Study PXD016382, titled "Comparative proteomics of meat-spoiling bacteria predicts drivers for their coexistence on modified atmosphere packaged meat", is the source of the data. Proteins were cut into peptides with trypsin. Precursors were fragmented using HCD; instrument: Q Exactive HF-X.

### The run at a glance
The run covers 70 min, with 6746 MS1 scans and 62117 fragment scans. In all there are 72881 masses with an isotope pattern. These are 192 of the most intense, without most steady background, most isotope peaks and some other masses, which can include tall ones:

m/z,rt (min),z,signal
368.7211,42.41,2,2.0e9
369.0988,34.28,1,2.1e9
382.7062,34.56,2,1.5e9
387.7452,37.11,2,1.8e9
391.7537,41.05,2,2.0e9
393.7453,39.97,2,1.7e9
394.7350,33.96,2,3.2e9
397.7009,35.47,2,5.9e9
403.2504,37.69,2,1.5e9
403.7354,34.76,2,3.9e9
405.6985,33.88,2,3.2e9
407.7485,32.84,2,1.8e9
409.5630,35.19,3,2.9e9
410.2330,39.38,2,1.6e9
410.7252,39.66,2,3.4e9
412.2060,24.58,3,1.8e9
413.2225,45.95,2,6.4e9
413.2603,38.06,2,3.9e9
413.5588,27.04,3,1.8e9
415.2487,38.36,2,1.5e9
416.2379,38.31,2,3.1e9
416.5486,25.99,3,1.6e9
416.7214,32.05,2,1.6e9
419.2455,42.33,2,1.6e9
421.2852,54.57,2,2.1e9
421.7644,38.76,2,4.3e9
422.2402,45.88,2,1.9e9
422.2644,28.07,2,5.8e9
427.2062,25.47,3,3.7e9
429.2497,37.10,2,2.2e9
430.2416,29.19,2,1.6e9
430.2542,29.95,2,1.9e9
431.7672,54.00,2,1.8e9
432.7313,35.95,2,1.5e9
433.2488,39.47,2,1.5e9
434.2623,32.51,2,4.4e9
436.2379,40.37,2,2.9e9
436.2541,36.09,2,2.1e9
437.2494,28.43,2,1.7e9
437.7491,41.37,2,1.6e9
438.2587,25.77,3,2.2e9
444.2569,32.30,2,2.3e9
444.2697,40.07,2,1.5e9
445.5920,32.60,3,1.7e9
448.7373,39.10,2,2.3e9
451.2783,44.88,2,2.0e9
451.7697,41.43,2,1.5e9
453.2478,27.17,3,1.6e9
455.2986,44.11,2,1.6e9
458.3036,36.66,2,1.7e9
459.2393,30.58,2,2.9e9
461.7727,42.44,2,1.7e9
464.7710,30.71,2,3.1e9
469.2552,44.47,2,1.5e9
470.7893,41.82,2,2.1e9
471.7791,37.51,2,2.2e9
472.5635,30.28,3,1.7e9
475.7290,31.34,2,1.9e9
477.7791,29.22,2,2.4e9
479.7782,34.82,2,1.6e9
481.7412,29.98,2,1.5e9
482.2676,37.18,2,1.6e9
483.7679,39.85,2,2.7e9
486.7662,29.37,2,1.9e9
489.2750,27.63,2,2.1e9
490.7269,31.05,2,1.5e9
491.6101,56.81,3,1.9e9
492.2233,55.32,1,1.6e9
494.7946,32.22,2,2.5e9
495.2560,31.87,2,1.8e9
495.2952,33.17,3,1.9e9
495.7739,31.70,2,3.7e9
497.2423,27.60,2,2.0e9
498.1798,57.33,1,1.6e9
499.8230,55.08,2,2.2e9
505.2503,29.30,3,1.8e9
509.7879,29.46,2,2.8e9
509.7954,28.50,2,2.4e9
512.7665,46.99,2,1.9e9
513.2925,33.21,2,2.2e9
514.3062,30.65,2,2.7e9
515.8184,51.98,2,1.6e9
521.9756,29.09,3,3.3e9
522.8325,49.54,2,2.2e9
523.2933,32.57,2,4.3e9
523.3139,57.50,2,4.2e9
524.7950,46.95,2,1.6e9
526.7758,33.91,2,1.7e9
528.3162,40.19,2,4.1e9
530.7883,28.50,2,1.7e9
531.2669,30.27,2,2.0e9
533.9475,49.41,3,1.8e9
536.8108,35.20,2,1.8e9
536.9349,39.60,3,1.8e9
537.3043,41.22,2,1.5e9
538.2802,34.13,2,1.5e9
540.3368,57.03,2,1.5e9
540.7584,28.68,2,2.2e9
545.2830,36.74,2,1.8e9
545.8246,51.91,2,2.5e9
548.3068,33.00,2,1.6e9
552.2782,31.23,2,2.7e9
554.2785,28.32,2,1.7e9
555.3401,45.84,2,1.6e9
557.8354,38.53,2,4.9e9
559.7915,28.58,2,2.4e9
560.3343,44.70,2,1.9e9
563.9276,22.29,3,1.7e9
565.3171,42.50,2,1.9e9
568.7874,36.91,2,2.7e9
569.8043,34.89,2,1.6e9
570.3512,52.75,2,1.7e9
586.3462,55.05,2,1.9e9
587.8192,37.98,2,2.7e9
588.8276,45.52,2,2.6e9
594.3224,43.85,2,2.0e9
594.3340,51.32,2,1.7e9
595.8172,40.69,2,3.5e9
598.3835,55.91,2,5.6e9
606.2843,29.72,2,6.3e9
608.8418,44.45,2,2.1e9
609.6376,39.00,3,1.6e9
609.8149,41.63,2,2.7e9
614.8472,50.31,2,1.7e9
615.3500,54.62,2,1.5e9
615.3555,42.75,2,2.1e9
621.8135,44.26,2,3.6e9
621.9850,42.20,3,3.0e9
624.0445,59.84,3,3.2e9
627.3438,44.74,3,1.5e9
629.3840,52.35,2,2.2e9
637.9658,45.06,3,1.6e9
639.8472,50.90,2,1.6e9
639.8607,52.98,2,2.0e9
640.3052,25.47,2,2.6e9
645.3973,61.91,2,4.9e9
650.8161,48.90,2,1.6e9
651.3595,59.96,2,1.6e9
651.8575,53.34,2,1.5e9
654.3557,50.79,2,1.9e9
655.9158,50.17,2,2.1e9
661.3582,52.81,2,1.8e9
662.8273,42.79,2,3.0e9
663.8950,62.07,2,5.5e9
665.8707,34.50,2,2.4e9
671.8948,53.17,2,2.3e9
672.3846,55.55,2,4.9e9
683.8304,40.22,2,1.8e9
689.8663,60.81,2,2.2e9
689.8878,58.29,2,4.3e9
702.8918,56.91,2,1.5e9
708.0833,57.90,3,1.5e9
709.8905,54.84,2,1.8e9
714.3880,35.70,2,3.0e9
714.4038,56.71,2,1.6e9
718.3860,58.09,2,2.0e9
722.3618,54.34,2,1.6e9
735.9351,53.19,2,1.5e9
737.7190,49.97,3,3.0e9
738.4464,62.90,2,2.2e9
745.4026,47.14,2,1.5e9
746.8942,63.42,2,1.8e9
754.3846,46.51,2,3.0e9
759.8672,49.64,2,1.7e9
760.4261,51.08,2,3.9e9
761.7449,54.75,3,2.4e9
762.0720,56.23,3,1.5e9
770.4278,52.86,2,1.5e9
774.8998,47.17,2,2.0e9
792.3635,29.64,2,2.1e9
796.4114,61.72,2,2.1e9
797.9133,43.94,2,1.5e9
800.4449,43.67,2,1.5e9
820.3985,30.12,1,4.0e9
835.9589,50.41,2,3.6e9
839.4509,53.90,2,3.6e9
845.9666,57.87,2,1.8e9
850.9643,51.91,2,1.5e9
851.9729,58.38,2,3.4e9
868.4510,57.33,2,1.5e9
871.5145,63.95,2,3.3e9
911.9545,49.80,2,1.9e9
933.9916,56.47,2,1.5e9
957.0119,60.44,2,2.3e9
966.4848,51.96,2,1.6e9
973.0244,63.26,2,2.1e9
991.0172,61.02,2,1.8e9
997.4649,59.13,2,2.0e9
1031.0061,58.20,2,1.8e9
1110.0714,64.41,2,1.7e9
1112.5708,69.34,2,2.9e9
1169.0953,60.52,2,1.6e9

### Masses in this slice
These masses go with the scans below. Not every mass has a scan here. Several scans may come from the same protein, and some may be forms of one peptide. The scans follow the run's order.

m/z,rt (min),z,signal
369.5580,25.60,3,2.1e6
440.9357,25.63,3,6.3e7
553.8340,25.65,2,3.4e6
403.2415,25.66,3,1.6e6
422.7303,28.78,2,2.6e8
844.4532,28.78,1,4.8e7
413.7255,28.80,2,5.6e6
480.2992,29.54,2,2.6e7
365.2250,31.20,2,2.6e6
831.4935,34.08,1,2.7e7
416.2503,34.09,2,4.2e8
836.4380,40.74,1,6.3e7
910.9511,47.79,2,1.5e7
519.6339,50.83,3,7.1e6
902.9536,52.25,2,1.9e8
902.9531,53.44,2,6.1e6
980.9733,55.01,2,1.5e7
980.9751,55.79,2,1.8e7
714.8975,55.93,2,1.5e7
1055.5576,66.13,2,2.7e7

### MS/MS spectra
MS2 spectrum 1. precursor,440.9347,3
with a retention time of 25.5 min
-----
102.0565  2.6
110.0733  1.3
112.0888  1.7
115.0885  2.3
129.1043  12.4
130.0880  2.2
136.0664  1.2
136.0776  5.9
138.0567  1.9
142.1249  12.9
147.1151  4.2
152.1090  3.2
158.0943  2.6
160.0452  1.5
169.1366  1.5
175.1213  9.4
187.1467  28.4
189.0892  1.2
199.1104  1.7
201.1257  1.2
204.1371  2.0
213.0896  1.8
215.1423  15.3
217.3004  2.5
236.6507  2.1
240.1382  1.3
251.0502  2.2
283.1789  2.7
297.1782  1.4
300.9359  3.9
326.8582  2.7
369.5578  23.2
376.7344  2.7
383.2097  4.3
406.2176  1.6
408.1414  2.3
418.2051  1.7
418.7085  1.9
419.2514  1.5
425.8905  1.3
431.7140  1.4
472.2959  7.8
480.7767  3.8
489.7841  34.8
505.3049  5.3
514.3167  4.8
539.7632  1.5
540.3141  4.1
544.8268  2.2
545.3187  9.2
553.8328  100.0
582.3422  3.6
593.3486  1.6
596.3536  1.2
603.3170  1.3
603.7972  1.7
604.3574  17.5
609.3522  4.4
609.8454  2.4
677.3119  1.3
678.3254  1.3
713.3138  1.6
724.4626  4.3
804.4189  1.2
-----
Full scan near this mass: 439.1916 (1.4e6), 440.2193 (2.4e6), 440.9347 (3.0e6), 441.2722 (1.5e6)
Peptide: ITPERPLPNRK (prob. 95%)
Marked peaks: 553.8328: y9^2+ | 187.1467: a2 | 369.5578: y9^3+ | 604.3574: y10^2+ | 215.1423: b2 | 129.1043: y1-H2O | 545.3187: y9-NH3^2+ | 505.3049: y8^2+ | 514.3167: y4 | 724.4626: y6 | 383.2097: internal PER | 147.1151: y1 | 102.0565: immonium E | 544.8268: y9-H2O^2+ | 130.0880: y1-NH3 | 199.1104: internal TP | 112.0888: immonium R-NH3 | 593.3486: internal PERPL

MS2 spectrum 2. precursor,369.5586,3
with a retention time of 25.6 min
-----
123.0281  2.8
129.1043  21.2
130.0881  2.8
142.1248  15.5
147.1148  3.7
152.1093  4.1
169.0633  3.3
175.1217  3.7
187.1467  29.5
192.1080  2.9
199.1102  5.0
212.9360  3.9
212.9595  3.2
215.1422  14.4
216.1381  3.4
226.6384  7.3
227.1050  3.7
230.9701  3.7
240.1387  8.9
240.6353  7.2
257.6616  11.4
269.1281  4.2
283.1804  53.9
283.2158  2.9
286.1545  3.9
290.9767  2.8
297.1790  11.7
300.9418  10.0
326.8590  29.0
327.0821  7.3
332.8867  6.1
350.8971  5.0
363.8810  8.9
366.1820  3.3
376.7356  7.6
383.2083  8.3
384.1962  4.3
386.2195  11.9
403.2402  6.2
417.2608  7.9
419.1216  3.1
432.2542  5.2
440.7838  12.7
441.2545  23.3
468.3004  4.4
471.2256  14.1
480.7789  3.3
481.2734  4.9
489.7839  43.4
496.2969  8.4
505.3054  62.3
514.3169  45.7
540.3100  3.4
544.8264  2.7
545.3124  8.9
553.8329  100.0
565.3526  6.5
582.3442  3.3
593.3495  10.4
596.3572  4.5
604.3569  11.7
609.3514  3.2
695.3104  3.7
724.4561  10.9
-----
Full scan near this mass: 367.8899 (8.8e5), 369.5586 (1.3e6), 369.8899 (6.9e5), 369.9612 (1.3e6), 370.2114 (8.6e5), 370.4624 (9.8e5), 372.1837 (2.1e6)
Against scan 1, this peptide measures about 214.13 Da lighter. The two peak together, so the shorter may have broken off the longer in the ion source. The peaks in common include that scan's y1, y4, y6 and y8^2+.
Peptide: PERPLPNRK (prob. 99%)
Marked peaks: 553.8329: p^2+ | 505.3054: y8^2+ | 514.3169: y4 | 129.1043: y1-H2O | 440.7838: y7^2+ | 297.1790: b5^2+ | 257.6616: y4^2+ | 724.4561: y6 | 593.3495: b5 | 363.8810: p-NH3^3+ | 496.2969: y8-H2O^2+ | 383.2083: b3 | 417.2608: y3 | 240.6353: b4^2+ | 565.3526: a5 | 199.1102: a2 | 227.1050: b2 | 147.1148: y1 | 480.7789: b8^2+ | 366.1820: b3-NH3 | 192.1080: b3^2+ | 130.0881: y1-NH3

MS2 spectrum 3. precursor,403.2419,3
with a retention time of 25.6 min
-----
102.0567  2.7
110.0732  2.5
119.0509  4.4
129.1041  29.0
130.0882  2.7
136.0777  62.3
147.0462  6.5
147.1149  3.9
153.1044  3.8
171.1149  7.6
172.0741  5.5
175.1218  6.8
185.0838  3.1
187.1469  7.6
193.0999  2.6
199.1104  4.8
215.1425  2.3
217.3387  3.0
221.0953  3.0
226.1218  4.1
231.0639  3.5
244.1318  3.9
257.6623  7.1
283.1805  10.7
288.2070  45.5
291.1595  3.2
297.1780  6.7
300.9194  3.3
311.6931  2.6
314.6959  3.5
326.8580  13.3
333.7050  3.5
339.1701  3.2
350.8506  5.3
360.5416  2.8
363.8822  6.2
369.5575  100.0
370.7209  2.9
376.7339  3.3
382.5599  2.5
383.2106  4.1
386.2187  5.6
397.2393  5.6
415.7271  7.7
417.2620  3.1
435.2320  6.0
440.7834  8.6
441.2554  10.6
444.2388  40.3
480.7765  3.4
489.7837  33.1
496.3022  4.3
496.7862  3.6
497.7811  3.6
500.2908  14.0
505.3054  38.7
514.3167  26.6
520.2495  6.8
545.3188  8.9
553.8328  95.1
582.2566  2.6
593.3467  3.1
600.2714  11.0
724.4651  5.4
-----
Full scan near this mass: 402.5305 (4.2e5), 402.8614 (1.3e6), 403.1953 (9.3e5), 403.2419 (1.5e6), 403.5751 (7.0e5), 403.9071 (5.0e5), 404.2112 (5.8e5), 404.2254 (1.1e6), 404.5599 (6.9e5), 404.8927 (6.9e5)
Against scan 2, the neutral mass is about 101.05 Da heavier. The peaks in common include scan 2's y1, y3, y4, y4^2+, y7^2+ and y8^2+. Shifted by that mass, divided by the ion's charge: scan 2's b4^2+ to 291.1595 (b5^2+ here).
Peptide: TPERPLPNRK (prob. 99%)
Marked peaks: 369.5575: y9^3+ | 553.8328: y9^2+ | 505.3054: y8^2+ | 129.1041: y1-H2O | 514.3167: y4 | 545.3188: y9-NH3^2+ | 440.7834: y7^2+ | 171.1149: a2 | 257.6623: y4^2+ | 397.2393: p-H2O^3+ | 199.1104: b2 | 496.3022: y8-H2O^2+ | 383.2106: internal PER | 147.1149: y1 | 291.1595: b5^2+ | 593.3467: internal PERPL | 417.2620: y3 | 102.0567: immonium E | 130.0882: y1-NH3

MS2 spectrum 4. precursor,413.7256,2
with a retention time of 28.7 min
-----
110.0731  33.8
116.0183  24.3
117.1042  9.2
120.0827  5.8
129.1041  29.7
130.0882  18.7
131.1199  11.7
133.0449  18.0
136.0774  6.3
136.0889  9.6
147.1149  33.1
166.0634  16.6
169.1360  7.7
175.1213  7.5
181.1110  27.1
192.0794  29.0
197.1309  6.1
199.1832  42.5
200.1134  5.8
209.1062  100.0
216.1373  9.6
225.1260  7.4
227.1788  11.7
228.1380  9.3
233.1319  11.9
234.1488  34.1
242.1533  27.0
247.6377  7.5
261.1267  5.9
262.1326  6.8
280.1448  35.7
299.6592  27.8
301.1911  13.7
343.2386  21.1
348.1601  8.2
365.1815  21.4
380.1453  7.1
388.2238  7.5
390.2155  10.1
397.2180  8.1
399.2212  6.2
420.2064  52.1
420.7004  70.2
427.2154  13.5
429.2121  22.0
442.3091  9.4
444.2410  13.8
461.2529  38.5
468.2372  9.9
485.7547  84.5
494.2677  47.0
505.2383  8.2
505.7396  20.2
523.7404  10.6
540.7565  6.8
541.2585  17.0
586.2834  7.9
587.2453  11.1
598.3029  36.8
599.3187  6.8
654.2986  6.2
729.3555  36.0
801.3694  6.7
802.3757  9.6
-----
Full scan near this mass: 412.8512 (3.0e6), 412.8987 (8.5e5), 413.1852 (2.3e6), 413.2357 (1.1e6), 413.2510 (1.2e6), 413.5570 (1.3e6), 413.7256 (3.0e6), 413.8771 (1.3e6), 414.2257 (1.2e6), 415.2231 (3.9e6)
Peptide: D[Dehydrated]ASEVPVK (prob. 15%) or DAS[Dehydrated]EVPVK (prob. 10%) or DASE[Dehydrated]VPVK (prob. 5%)
These differ only in where the modification sits.
Marked peaks (top candidate): 147.1149: y1 | 343.2386: y3 | 130.0882: y1-NH3 | 442.3091: y4

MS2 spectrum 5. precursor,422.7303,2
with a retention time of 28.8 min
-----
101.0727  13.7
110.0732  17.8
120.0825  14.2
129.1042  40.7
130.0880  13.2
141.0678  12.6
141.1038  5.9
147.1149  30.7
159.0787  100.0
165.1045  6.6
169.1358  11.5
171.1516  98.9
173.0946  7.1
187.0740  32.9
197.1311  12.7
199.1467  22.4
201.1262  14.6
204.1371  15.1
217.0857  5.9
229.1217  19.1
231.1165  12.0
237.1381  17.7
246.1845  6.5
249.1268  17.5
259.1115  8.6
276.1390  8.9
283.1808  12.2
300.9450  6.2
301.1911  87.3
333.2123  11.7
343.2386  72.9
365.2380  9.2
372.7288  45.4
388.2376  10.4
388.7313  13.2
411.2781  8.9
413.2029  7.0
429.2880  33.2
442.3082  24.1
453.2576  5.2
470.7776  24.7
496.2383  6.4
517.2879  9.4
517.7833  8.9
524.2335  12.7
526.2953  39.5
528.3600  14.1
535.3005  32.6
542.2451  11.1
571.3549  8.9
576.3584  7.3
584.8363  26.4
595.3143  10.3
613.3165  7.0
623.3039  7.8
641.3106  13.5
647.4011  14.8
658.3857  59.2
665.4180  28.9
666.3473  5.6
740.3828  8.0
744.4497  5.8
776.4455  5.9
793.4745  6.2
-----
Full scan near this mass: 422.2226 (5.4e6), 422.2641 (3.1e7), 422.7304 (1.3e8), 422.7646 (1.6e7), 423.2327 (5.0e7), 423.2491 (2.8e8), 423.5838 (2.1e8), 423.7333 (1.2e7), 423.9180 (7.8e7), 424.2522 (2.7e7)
Peptide: DASEVPVK (prob. 99%)
Marked peaks: 159.0787: a2 | 343.2386: y3 | 658.3857: y6 | 129.1042: y1-H2O | 187.0740: b2 | 147.1149: y1 | 442.3082: y4 | 130.0880: y1-NH3 | 571.3549: y5 | 246.1845: y2
Apparently also in the isolation window: VPAFKPGK, charge 2, m/z 422.26; its peaks: 197.1311: b2 | 204.1371: y2 | 301.1911: y3 | 429.2880: y4 | 576.3584: y5 | 647.4011: y6 | 744.4497: y7

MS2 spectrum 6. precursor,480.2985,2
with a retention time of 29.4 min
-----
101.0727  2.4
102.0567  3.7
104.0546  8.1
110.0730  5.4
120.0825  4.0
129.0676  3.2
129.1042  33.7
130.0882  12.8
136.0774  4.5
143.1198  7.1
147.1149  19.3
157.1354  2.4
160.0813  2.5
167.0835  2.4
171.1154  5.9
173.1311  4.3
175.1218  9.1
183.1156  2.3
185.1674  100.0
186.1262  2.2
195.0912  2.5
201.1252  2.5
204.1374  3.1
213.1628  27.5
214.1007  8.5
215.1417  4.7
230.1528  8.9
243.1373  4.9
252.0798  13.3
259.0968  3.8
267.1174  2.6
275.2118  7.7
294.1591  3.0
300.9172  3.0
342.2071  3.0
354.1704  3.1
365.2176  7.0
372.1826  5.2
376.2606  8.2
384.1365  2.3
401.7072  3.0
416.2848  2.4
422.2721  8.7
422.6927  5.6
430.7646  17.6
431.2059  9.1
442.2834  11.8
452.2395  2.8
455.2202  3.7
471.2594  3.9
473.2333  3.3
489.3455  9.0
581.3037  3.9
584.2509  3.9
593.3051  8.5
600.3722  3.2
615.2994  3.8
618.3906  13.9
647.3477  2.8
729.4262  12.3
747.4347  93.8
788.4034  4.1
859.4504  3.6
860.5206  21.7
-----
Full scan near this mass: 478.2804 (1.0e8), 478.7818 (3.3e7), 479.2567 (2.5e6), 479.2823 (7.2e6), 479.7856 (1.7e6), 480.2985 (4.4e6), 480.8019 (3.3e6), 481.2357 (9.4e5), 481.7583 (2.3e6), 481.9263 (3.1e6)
Peptide: VIEELTKK (prob. 99%)
Marked peaks: 185.1674: a2 | 747.4347: y6 | 129.1042: y1-H2O | 213.1628: b2 | 860.5206: y7 | 147.1149: y1 | 430.7646: y7^2+ | 618.3906: y5 | 130.0882: y1-NH3 | 729.4262: y6-H2O | 489.3455: y4 | 230.1528: internal TK | 376.2606: y3 | 275.2118: y2 | 365.2176: y6-H2O^2+ | 372.1826: internal IEE | 243.1373: internal IE | 215.1417: internal LT | 259.0968: internal EE | 102.0567: immonium E | 473.2333: internal EELT | 354.1704: internal IEE-H2O | 342.2071: b3

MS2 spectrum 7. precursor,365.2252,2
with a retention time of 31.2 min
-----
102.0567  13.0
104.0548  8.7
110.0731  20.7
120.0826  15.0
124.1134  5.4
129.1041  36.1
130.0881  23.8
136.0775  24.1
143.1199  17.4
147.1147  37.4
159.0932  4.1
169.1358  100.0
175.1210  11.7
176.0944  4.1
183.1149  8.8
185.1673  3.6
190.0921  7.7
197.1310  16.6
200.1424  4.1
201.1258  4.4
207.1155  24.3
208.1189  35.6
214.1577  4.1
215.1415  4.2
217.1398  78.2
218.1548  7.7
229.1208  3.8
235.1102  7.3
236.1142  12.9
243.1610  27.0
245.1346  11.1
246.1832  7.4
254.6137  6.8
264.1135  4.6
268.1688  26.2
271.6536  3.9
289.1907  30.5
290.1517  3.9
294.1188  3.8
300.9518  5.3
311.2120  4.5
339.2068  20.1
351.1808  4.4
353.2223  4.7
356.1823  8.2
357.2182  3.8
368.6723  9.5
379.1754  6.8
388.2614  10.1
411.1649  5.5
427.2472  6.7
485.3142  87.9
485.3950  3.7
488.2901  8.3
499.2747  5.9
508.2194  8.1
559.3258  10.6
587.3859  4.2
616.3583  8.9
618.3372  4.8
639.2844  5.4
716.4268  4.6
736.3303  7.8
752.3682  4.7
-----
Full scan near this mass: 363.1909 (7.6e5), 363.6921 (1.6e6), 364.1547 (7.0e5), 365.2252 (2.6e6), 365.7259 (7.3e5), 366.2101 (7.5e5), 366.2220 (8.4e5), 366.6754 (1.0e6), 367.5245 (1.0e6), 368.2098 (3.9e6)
Peptide: IMPVAAK (prob. 90%)
Marked peaks: 485.3142: y5 | 217.1398: a2 | 147.1147: y1 | 129.1041: y1-H2O | 289.1907: y3 | 243.1610: y5^2+ | 268.1688: internal PVA | 130.0881: y1-NH3 | 339.2068: internal PVAA | 245.1346: b2 | 388.2614: y4 | 616.3583: y6 | 104.0548: immonium M | 218.1548: y2 | 201.1258: y2-NH3 | 200.1424: y2-H2O

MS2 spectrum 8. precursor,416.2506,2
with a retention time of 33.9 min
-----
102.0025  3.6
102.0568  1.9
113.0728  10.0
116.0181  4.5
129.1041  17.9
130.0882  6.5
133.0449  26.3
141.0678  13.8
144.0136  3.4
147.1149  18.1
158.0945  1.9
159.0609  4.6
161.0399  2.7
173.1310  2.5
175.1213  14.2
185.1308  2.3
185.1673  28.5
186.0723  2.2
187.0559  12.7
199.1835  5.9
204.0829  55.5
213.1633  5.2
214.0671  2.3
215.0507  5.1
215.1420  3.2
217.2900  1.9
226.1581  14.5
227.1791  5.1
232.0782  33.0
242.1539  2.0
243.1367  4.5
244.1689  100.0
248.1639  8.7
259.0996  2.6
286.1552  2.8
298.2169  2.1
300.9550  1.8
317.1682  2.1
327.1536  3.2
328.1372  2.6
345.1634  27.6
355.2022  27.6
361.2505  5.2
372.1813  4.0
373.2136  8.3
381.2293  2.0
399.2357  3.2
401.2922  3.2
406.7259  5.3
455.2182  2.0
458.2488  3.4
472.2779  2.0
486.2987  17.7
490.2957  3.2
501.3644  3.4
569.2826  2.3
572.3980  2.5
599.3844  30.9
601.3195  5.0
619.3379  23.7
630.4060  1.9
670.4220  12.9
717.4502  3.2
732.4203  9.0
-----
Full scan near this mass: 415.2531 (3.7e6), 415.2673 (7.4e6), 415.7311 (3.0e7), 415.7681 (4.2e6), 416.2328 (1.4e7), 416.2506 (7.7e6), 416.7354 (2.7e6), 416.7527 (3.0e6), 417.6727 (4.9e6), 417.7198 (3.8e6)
Relative to scan 6, this peptide measures about 128.10 Da lighter. Shared peaks include scan 6's b2 and y1. Moved by the same mass: that scan's y3 to 248.1639 (y2 here), y4 to 361.2505 (y3 here), y5 to 490.2957 (y4 here), y6 to 619.3379 (y5 here), y7 to 732.4203 (y6 here).
Peptide: VIEELTK (prob. 99%)
Marked peaks: 185.1673: a2 | 619.3379: y5 | 147.1149: y1 | 129.1041: y1-H2O | 732.4203: y6 | 248.1639: y2 | 130.0882: y1-NH3 | 361.2505: y3 | 213.1633: b2 | 601.3195: y5-H2O | 490.2957: y4 | 472.2779: y4-H2O | 102.0568: immonium E
Apparently also in the isolation window: C[Carbamidomethyl]ALIEPK, charge 2, m/z 415.73; its peaks: 232.0782: b2 | 244.1689: y2 | 345.1634: b3 | 373.2136: y3 | 458.2488: b4 | 486.2987: y4 | 599.3844: y5 | 670.4220: y6

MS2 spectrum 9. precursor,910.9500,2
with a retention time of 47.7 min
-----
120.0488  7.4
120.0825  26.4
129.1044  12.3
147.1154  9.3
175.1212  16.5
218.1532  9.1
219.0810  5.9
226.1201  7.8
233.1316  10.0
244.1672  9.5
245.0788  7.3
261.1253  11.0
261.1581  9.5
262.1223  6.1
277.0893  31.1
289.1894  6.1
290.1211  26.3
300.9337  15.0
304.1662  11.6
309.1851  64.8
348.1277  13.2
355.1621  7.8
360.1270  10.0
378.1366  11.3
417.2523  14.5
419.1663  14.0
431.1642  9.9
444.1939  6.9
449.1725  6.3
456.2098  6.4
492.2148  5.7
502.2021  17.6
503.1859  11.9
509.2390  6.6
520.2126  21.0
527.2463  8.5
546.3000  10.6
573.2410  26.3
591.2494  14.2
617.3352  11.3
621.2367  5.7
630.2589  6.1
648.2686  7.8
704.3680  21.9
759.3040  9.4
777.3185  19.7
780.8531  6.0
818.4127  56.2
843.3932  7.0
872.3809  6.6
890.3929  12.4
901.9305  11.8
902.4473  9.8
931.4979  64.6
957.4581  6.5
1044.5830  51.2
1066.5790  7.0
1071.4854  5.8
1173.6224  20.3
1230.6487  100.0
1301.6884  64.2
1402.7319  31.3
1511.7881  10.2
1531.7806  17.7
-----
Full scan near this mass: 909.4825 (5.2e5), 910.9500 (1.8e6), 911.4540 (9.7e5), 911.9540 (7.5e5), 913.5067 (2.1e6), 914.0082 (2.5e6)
Peptide: AAM[Oxidation]ETAGEIINSAELER (prob. 99%)
Marked peaks: 1230.6487: y11 | 931.4979: y8 | 1301.6884: y12 | 818.4127: y7 | 1044.5830: y9 | 1402.7319: y13 | 277.0893: internal M[Oxidation]E | 290.1211: b3 | 573.2410: b6-H2O | 704.3680: y6 | 520.2126: b5 | 1173.6224: y10 | 777.3185: b8 | 1531.7806: y14 | 502.2021: b5-H2O | 175.1212: y1 | 417.2523: y3 | 591.2494: b6 | 419.1663: b4 | 348.1277: internal AM[Oxidation]E | 304.1662: y2 | 617.3352: y5 | 378.1366: internal M[Oxidation]ET | 546.3000: y4 | 360.1270: internal M[Oxidation]ET-H2O | 759.3040: b8-H2O | 648.2686: b7 | 226.1201: b3-CH4SO | 262.1223: a3 | 630.2589: b7-H2O | 219.0810: internal AM[Oxidation]

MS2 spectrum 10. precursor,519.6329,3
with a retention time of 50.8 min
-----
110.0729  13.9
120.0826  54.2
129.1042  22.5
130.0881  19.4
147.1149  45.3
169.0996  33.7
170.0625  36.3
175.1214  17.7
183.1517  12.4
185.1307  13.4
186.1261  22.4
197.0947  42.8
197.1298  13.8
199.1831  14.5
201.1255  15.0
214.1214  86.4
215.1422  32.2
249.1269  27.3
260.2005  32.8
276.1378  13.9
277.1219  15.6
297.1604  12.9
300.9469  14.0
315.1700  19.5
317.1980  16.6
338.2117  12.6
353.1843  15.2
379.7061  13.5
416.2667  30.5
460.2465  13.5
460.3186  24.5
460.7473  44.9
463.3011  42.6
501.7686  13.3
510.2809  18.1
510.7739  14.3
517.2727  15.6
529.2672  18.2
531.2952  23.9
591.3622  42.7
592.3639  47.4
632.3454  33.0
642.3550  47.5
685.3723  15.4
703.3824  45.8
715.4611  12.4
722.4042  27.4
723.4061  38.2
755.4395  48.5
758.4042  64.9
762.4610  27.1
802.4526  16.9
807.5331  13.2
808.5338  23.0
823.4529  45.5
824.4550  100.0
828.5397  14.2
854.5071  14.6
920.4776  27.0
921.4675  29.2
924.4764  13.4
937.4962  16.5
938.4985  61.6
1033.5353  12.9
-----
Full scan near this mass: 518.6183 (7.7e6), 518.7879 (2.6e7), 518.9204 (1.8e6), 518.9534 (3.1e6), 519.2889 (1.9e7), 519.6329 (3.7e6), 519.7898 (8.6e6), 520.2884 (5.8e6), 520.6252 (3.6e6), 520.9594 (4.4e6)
Peptide: KGDLDILVATDVAAR (prob. 99%)
Marked peaks: 755.4395: b7 | 642.3550: b6 | 703.3824: y7 | 169.0996: b2-NH3 | 632.3454: y6 | 416.2667: y4 | 531.2952: y5 | 186.1261: b2 | 529.2672: b5 | 175.1214: y1 | 802.4526: y8 | 317.1980: y3 | 685.3723: y7-H2O | 854.5071: b8
Apparently also in the isolation window: VNTMMSILK, charge 2, m/z 518.79; its peaks: 147.1149: y1 | 214.1214: b2 | 260.2005: y2 | 315.1700: b3 | 460.3186: y4 | 591.3622: y5 | 722.4042: y6 | 823.4529: y7 | 937.4962: y8

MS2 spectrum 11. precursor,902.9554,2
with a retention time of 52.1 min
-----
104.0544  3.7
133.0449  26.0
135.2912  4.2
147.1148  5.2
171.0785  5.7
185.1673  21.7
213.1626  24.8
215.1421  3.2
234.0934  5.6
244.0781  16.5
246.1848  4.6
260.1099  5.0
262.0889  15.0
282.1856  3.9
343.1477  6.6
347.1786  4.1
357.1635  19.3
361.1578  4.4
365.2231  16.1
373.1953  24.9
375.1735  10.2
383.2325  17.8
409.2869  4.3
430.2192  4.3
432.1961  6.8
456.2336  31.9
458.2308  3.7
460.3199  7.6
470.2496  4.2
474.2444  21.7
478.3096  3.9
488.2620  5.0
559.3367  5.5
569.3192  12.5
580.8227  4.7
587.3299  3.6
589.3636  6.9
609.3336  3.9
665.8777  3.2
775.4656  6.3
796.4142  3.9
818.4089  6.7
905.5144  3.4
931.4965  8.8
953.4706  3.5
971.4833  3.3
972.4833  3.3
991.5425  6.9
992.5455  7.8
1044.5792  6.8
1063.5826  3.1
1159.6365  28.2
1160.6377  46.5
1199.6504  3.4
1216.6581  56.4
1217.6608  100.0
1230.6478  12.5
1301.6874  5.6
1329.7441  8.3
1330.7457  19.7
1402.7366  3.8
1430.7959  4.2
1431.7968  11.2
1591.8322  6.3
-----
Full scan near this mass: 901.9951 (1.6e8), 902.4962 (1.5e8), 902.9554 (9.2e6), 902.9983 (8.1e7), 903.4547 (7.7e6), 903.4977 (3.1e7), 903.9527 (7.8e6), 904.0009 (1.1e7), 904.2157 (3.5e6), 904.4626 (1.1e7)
Compared with scan 9, this peptide measures about 15.99 Da lighter. Recurring here: that scan's y7, y8, y9, y11, y12 and y13.
Peptide: AAMETAGEIINSAELER (prob. 90%)
Marked peaks: 1230.6478: y11 | 931.4965: y8 | 1044.5792: y9 | 818.4089: y7 | 1301.6874: y12 | 1402.7366: y13 | 104.0544: immonium M
Apparently also in the isolation window: IVC[Carbamidomethyl]TIGPASESVETLVK, charge 2, m/z 902.00; its peaks: 147.1148: y1 | 213.1626: b2 | 246.1848: y2 | 373.1953: b3 | 460.3199: y4 | 474.2444: b4 | 587.3299: b5 | 589.3636: y5 | 775.4656: y7 | 991.5425: y9 | 1159.6365: y11 | 1216.6581: y12 | 1329.7441: y13 | 1430.7959: y14

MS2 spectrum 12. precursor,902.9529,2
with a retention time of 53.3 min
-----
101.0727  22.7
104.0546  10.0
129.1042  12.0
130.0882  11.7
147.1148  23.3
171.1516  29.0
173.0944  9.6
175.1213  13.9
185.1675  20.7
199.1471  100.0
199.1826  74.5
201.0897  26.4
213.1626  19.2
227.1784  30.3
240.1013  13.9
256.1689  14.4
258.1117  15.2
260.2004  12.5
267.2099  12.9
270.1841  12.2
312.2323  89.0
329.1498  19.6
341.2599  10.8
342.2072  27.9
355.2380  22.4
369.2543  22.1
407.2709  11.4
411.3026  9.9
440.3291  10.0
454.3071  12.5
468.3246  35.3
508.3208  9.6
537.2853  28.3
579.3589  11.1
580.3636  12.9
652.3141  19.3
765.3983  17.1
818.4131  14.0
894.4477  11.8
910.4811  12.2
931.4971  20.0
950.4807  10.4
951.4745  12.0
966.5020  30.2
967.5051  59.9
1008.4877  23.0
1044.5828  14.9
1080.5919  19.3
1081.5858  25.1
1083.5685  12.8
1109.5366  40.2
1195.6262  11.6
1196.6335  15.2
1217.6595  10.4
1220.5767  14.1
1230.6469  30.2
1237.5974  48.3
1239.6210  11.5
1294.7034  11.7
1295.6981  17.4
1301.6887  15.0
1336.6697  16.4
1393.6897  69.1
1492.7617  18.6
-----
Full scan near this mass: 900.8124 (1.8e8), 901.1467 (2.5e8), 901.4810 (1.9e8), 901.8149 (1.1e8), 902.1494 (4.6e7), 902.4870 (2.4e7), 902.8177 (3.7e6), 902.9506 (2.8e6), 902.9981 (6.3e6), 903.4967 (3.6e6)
Same precursor as scan 11. The peaks in common include that scan's y7, y8, y9, y11 and y12.
Peptide: AAMETAGEIINSAELER (prob. 90%)
Marked peaks: 1230.6469: y11 | 931.4971: y8 | 1301.6887: y12 | 1044.5828: y9 | 818.4131: y7 | 175.1213: y1 | 894.4477: p-NH3^2+ | 104.0546: immonium M

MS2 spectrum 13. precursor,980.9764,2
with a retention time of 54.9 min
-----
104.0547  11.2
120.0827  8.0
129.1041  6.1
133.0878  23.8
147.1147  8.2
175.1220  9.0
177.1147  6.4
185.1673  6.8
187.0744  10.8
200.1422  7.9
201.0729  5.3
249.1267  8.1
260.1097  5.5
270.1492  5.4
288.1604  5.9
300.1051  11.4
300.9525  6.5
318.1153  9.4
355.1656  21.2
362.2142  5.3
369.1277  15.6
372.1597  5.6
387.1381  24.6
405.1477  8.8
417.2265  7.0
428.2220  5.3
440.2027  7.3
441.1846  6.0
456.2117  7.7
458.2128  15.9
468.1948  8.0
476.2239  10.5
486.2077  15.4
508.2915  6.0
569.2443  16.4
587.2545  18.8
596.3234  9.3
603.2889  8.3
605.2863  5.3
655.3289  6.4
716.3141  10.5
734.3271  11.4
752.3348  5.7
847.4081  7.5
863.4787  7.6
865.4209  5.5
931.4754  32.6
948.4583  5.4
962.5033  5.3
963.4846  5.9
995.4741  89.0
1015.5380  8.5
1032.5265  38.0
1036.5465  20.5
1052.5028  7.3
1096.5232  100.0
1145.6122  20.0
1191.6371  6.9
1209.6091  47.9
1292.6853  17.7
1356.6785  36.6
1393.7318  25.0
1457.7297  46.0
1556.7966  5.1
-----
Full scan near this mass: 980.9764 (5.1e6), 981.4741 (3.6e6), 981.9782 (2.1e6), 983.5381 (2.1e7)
Peptide: EGMSVTFITPNEM[Oxidation]GYLR (prob. 99%)
Marked peaks: 1096.5232: y9 | 995.4741: y8 | 1209.6091: y10 | 1457.7297: y12 | 1032.5265: y9-CH4SO | 1356.6785: y11 | 931.4754: y8-CH4SO | 1393.7318: y12-CH4SO | 387.1381: b4-H2O | 1145.6122: y10-CH4SO | 587.2545: b6-H2O | 1292.6853: y11-CH4SO | 486.2077: b5-H2O | 300.1051: b3-H2O | 734.3271: b7-H2O | 104.0547: immonium M | 187.0744: b2 | 318.1153: b3 | 175.1220: y1 | 405.1477: b4 | 249.1267: internal TF | 120.0827: immonium F | 847.4081: b8-H2O | 655.3289: y5 | 508.2915: y4 | 288.1604: internal SVT | 752.3348: b7 | 865.4209: b8 | 948.4583: b9-H2O | 270.1492: internal SVT-H2O | 362.2142: internal TFI | 1556.7966: y13

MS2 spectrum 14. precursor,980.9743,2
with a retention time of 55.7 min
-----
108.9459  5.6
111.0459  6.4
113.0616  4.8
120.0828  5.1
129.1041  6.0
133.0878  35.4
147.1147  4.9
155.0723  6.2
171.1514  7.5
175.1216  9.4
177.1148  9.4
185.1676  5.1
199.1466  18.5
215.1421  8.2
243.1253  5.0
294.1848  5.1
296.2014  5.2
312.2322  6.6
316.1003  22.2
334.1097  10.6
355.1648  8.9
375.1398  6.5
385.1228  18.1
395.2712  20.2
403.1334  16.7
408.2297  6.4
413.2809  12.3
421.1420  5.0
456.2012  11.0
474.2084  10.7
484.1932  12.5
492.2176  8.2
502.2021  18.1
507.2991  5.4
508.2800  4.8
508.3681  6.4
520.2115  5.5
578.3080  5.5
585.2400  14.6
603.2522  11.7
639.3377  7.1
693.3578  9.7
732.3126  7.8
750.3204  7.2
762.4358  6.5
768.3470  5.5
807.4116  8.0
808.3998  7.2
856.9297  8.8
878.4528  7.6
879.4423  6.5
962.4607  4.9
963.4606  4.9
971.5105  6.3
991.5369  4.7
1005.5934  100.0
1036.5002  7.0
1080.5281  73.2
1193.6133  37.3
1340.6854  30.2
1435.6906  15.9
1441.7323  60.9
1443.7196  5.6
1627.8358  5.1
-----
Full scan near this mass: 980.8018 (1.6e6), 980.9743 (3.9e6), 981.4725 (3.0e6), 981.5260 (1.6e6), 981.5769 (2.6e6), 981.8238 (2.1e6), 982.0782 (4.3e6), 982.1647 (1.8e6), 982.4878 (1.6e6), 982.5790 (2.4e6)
Peptide: EGM[Oxidation]SVTFITPNEMGYLR (prob. 99%)
Marked peaks: 1080.5281: y9 | 1441.7323: y12 | 1193.6133: y10 | 1340.6854: y11 | 316.1003: b3-H2O | 502.2021: b5-H2O | 403.1334: b4-H2O | 603.2522: b6-H2O | 334.1097: b3 | 175.1216: y1 | 492.2176: a5 | 750.3204: b7-H2O | 639.3377: y5 | 375.1398: internal NEM | 520.2115: b5 | 1627.8358: y14 | 120.0828: immonium F | 421.1420: b4 | 963.4606: y8-NH3 isotope | 962.4607: y8-NH3

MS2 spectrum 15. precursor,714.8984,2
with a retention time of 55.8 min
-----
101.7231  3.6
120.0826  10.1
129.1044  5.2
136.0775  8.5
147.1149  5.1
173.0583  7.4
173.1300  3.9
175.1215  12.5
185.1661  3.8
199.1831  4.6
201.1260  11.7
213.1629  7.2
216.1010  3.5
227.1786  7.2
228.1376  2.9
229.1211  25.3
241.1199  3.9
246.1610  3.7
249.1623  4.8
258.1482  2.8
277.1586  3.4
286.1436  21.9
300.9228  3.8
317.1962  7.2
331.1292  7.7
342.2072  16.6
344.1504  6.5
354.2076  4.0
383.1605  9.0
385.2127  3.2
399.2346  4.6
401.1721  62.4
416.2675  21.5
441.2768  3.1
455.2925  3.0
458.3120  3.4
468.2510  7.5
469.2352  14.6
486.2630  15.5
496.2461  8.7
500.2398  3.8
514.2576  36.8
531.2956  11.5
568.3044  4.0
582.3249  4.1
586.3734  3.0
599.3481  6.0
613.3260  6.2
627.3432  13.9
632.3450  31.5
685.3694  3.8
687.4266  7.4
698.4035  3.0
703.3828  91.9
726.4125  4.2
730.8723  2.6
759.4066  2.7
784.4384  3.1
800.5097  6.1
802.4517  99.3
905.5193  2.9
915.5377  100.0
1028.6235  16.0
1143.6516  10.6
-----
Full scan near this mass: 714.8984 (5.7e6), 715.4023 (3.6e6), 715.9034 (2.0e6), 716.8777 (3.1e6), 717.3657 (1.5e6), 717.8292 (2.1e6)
Relative to scan 10, this peptide measures about 128.09 Da lighter. Recurring here: scan 10's y1, y3, y4, y5, y6, y7 and y8. Shifted by that mass: that scan's b5 to 401.1721 (b4 here), b6 to 514.2576 (b5 here), b7 to 627.3432 (b6 here), b8 to 726.4125 (b7 here).
Peptide: GDLDILVATDVAAR (prob. 99%)
Marked peaks: 915.5377: y9 | 802.4517: y8 | 703.3828: y7 | 401.1721: b4 | 514.2576: b5 | 632.3450: y6 | 229.1211: internal DL | 286.1436: b3 | 416.2675: y4 | 342.2072: internal LDI | 1028.6235: y10 | 486.2630: a5 | 627.3432: b6 | 175.1215: y1 | 201.1260: internal DL-CO | 531.2956: y5 | 1143.6516: y11 | 383.1605: b4-H2O | 496.2461: b5-H2O | 173.0583: b2 | 213.1629: internal LV | 317.1962: y3 | 227.1786: internal IL | 344.1504: internal DLD | 599.3481: a6 | 199.1831: internal IL-CO | 726.4125: b7 | 685.3694: y7-H2O | 185.1661: internal LV-CO | 246.1610: y2 | 441.2768: internal DILV | 784.4384: y8-H2O | 455.2925: internal LDIL | 258.1482: a3

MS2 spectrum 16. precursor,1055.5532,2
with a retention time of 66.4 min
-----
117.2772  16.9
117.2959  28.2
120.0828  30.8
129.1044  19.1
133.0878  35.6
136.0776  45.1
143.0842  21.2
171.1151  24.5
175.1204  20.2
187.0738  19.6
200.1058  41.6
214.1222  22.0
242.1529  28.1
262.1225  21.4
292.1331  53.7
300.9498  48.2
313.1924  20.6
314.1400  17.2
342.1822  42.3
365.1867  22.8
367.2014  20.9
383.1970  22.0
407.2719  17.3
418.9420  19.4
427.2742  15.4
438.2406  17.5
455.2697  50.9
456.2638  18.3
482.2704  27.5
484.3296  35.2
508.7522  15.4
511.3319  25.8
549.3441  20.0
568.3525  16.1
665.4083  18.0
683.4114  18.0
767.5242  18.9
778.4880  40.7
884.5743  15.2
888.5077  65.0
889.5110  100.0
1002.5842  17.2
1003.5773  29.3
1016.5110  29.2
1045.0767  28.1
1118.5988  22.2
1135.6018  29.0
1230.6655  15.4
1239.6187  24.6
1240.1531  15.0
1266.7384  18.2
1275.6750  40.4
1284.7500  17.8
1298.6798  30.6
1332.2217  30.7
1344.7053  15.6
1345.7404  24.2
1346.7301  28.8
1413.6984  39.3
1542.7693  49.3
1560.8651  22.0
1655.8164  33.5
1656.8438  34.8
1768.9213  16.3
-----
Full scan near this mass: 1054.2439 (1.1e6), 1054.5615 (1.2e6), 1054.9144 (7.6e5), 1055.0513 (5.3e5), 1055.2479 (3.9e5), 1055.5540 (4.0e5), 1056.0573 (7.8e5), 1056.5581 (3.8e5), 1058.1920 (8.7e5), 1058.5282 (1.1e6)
Peptide: AAAQLLEDYDATDLAAAFLK (prob. 99%)
Marked peaks: 455.2697: b5 | 1542.7693: y14 | 136.0776: immonium Y | 342.1822: b4 | 1413.6984: y13 | 1655.8164: y15 | 120.0828: immonium F | 1298.6798: y12 | 1003.5773: y10-NH3 | 1135.6018: y11 | 1118.5988: y11-NH3 | 214.1222: b3 | 143.0842: b2 | 313.1924: internal AQL | 549.3441: y5 | 129.1044: y1-H2O | 438.2406: b5-NH3 | 407.2719: y3 | 1002.5842: y10-H2O | 1768.9213: y16 | 568.3525: b6 | 427.2742: a5

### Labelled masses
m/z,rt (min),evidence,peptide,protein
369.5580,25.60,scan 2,PERPLPNRK,cshA
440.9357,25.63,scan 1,ITPERPLPNRK,cshA
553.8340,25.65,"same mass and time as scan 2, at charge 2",PERPLPNRK,cshA
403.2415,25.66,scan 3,TPERPLPNRK,cshA
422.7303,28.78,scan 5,DASEVPVK,cshA
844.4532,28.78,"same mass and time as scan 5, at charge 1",DASEVPVK,cshA
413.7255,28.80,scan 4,D[Dehydrated]ASEVPVK (only a guess),"cshA, if the peptide is right"
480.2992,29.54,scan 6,VIEELTKK,cshA
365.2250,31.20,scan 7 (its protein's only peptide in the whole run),IMPVAAK,celB (rests on one peptide)
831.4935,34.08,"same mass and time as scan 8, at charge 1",VIEELTK,cshA
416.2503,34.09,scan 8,VIEELTK,cshA
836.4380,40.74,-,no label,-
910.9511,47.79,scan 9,AAM[Oxidation]ETAGEIINSAELER,cshA
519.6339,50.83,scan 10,KGDLDILVATDVAAR,cshA
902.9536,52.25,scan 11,AAMETAGEIINSAELER,cshA
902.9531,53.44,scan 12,AAMETAGEIINSAELER,cshA
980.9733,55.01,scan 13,EGMSVTFITPNEM[Oxidation]GYLR,cshA
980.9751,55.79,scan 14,EGM[Oxidation]SVTFITPNEMGYLR,cshA
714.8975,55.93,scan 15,GDLDILVATDVAAR,cshA
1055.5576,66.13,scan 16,AAAQLLEDYDATDLAAAFLK,cshA

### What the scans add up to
- Scans 1, 2, 3, 5, 6, 8, 9, 10, 11, 12, 13, 14, 15 and 16: 11 peptides of DEAD-box ATP-dependent RNA helicase CshA (cshA, A0A5F0MT66). These scans cover residues 292-306, 341-365, 385-401, 405-424 and 429-447 of its 544 residues. Scan 4 may belong here too.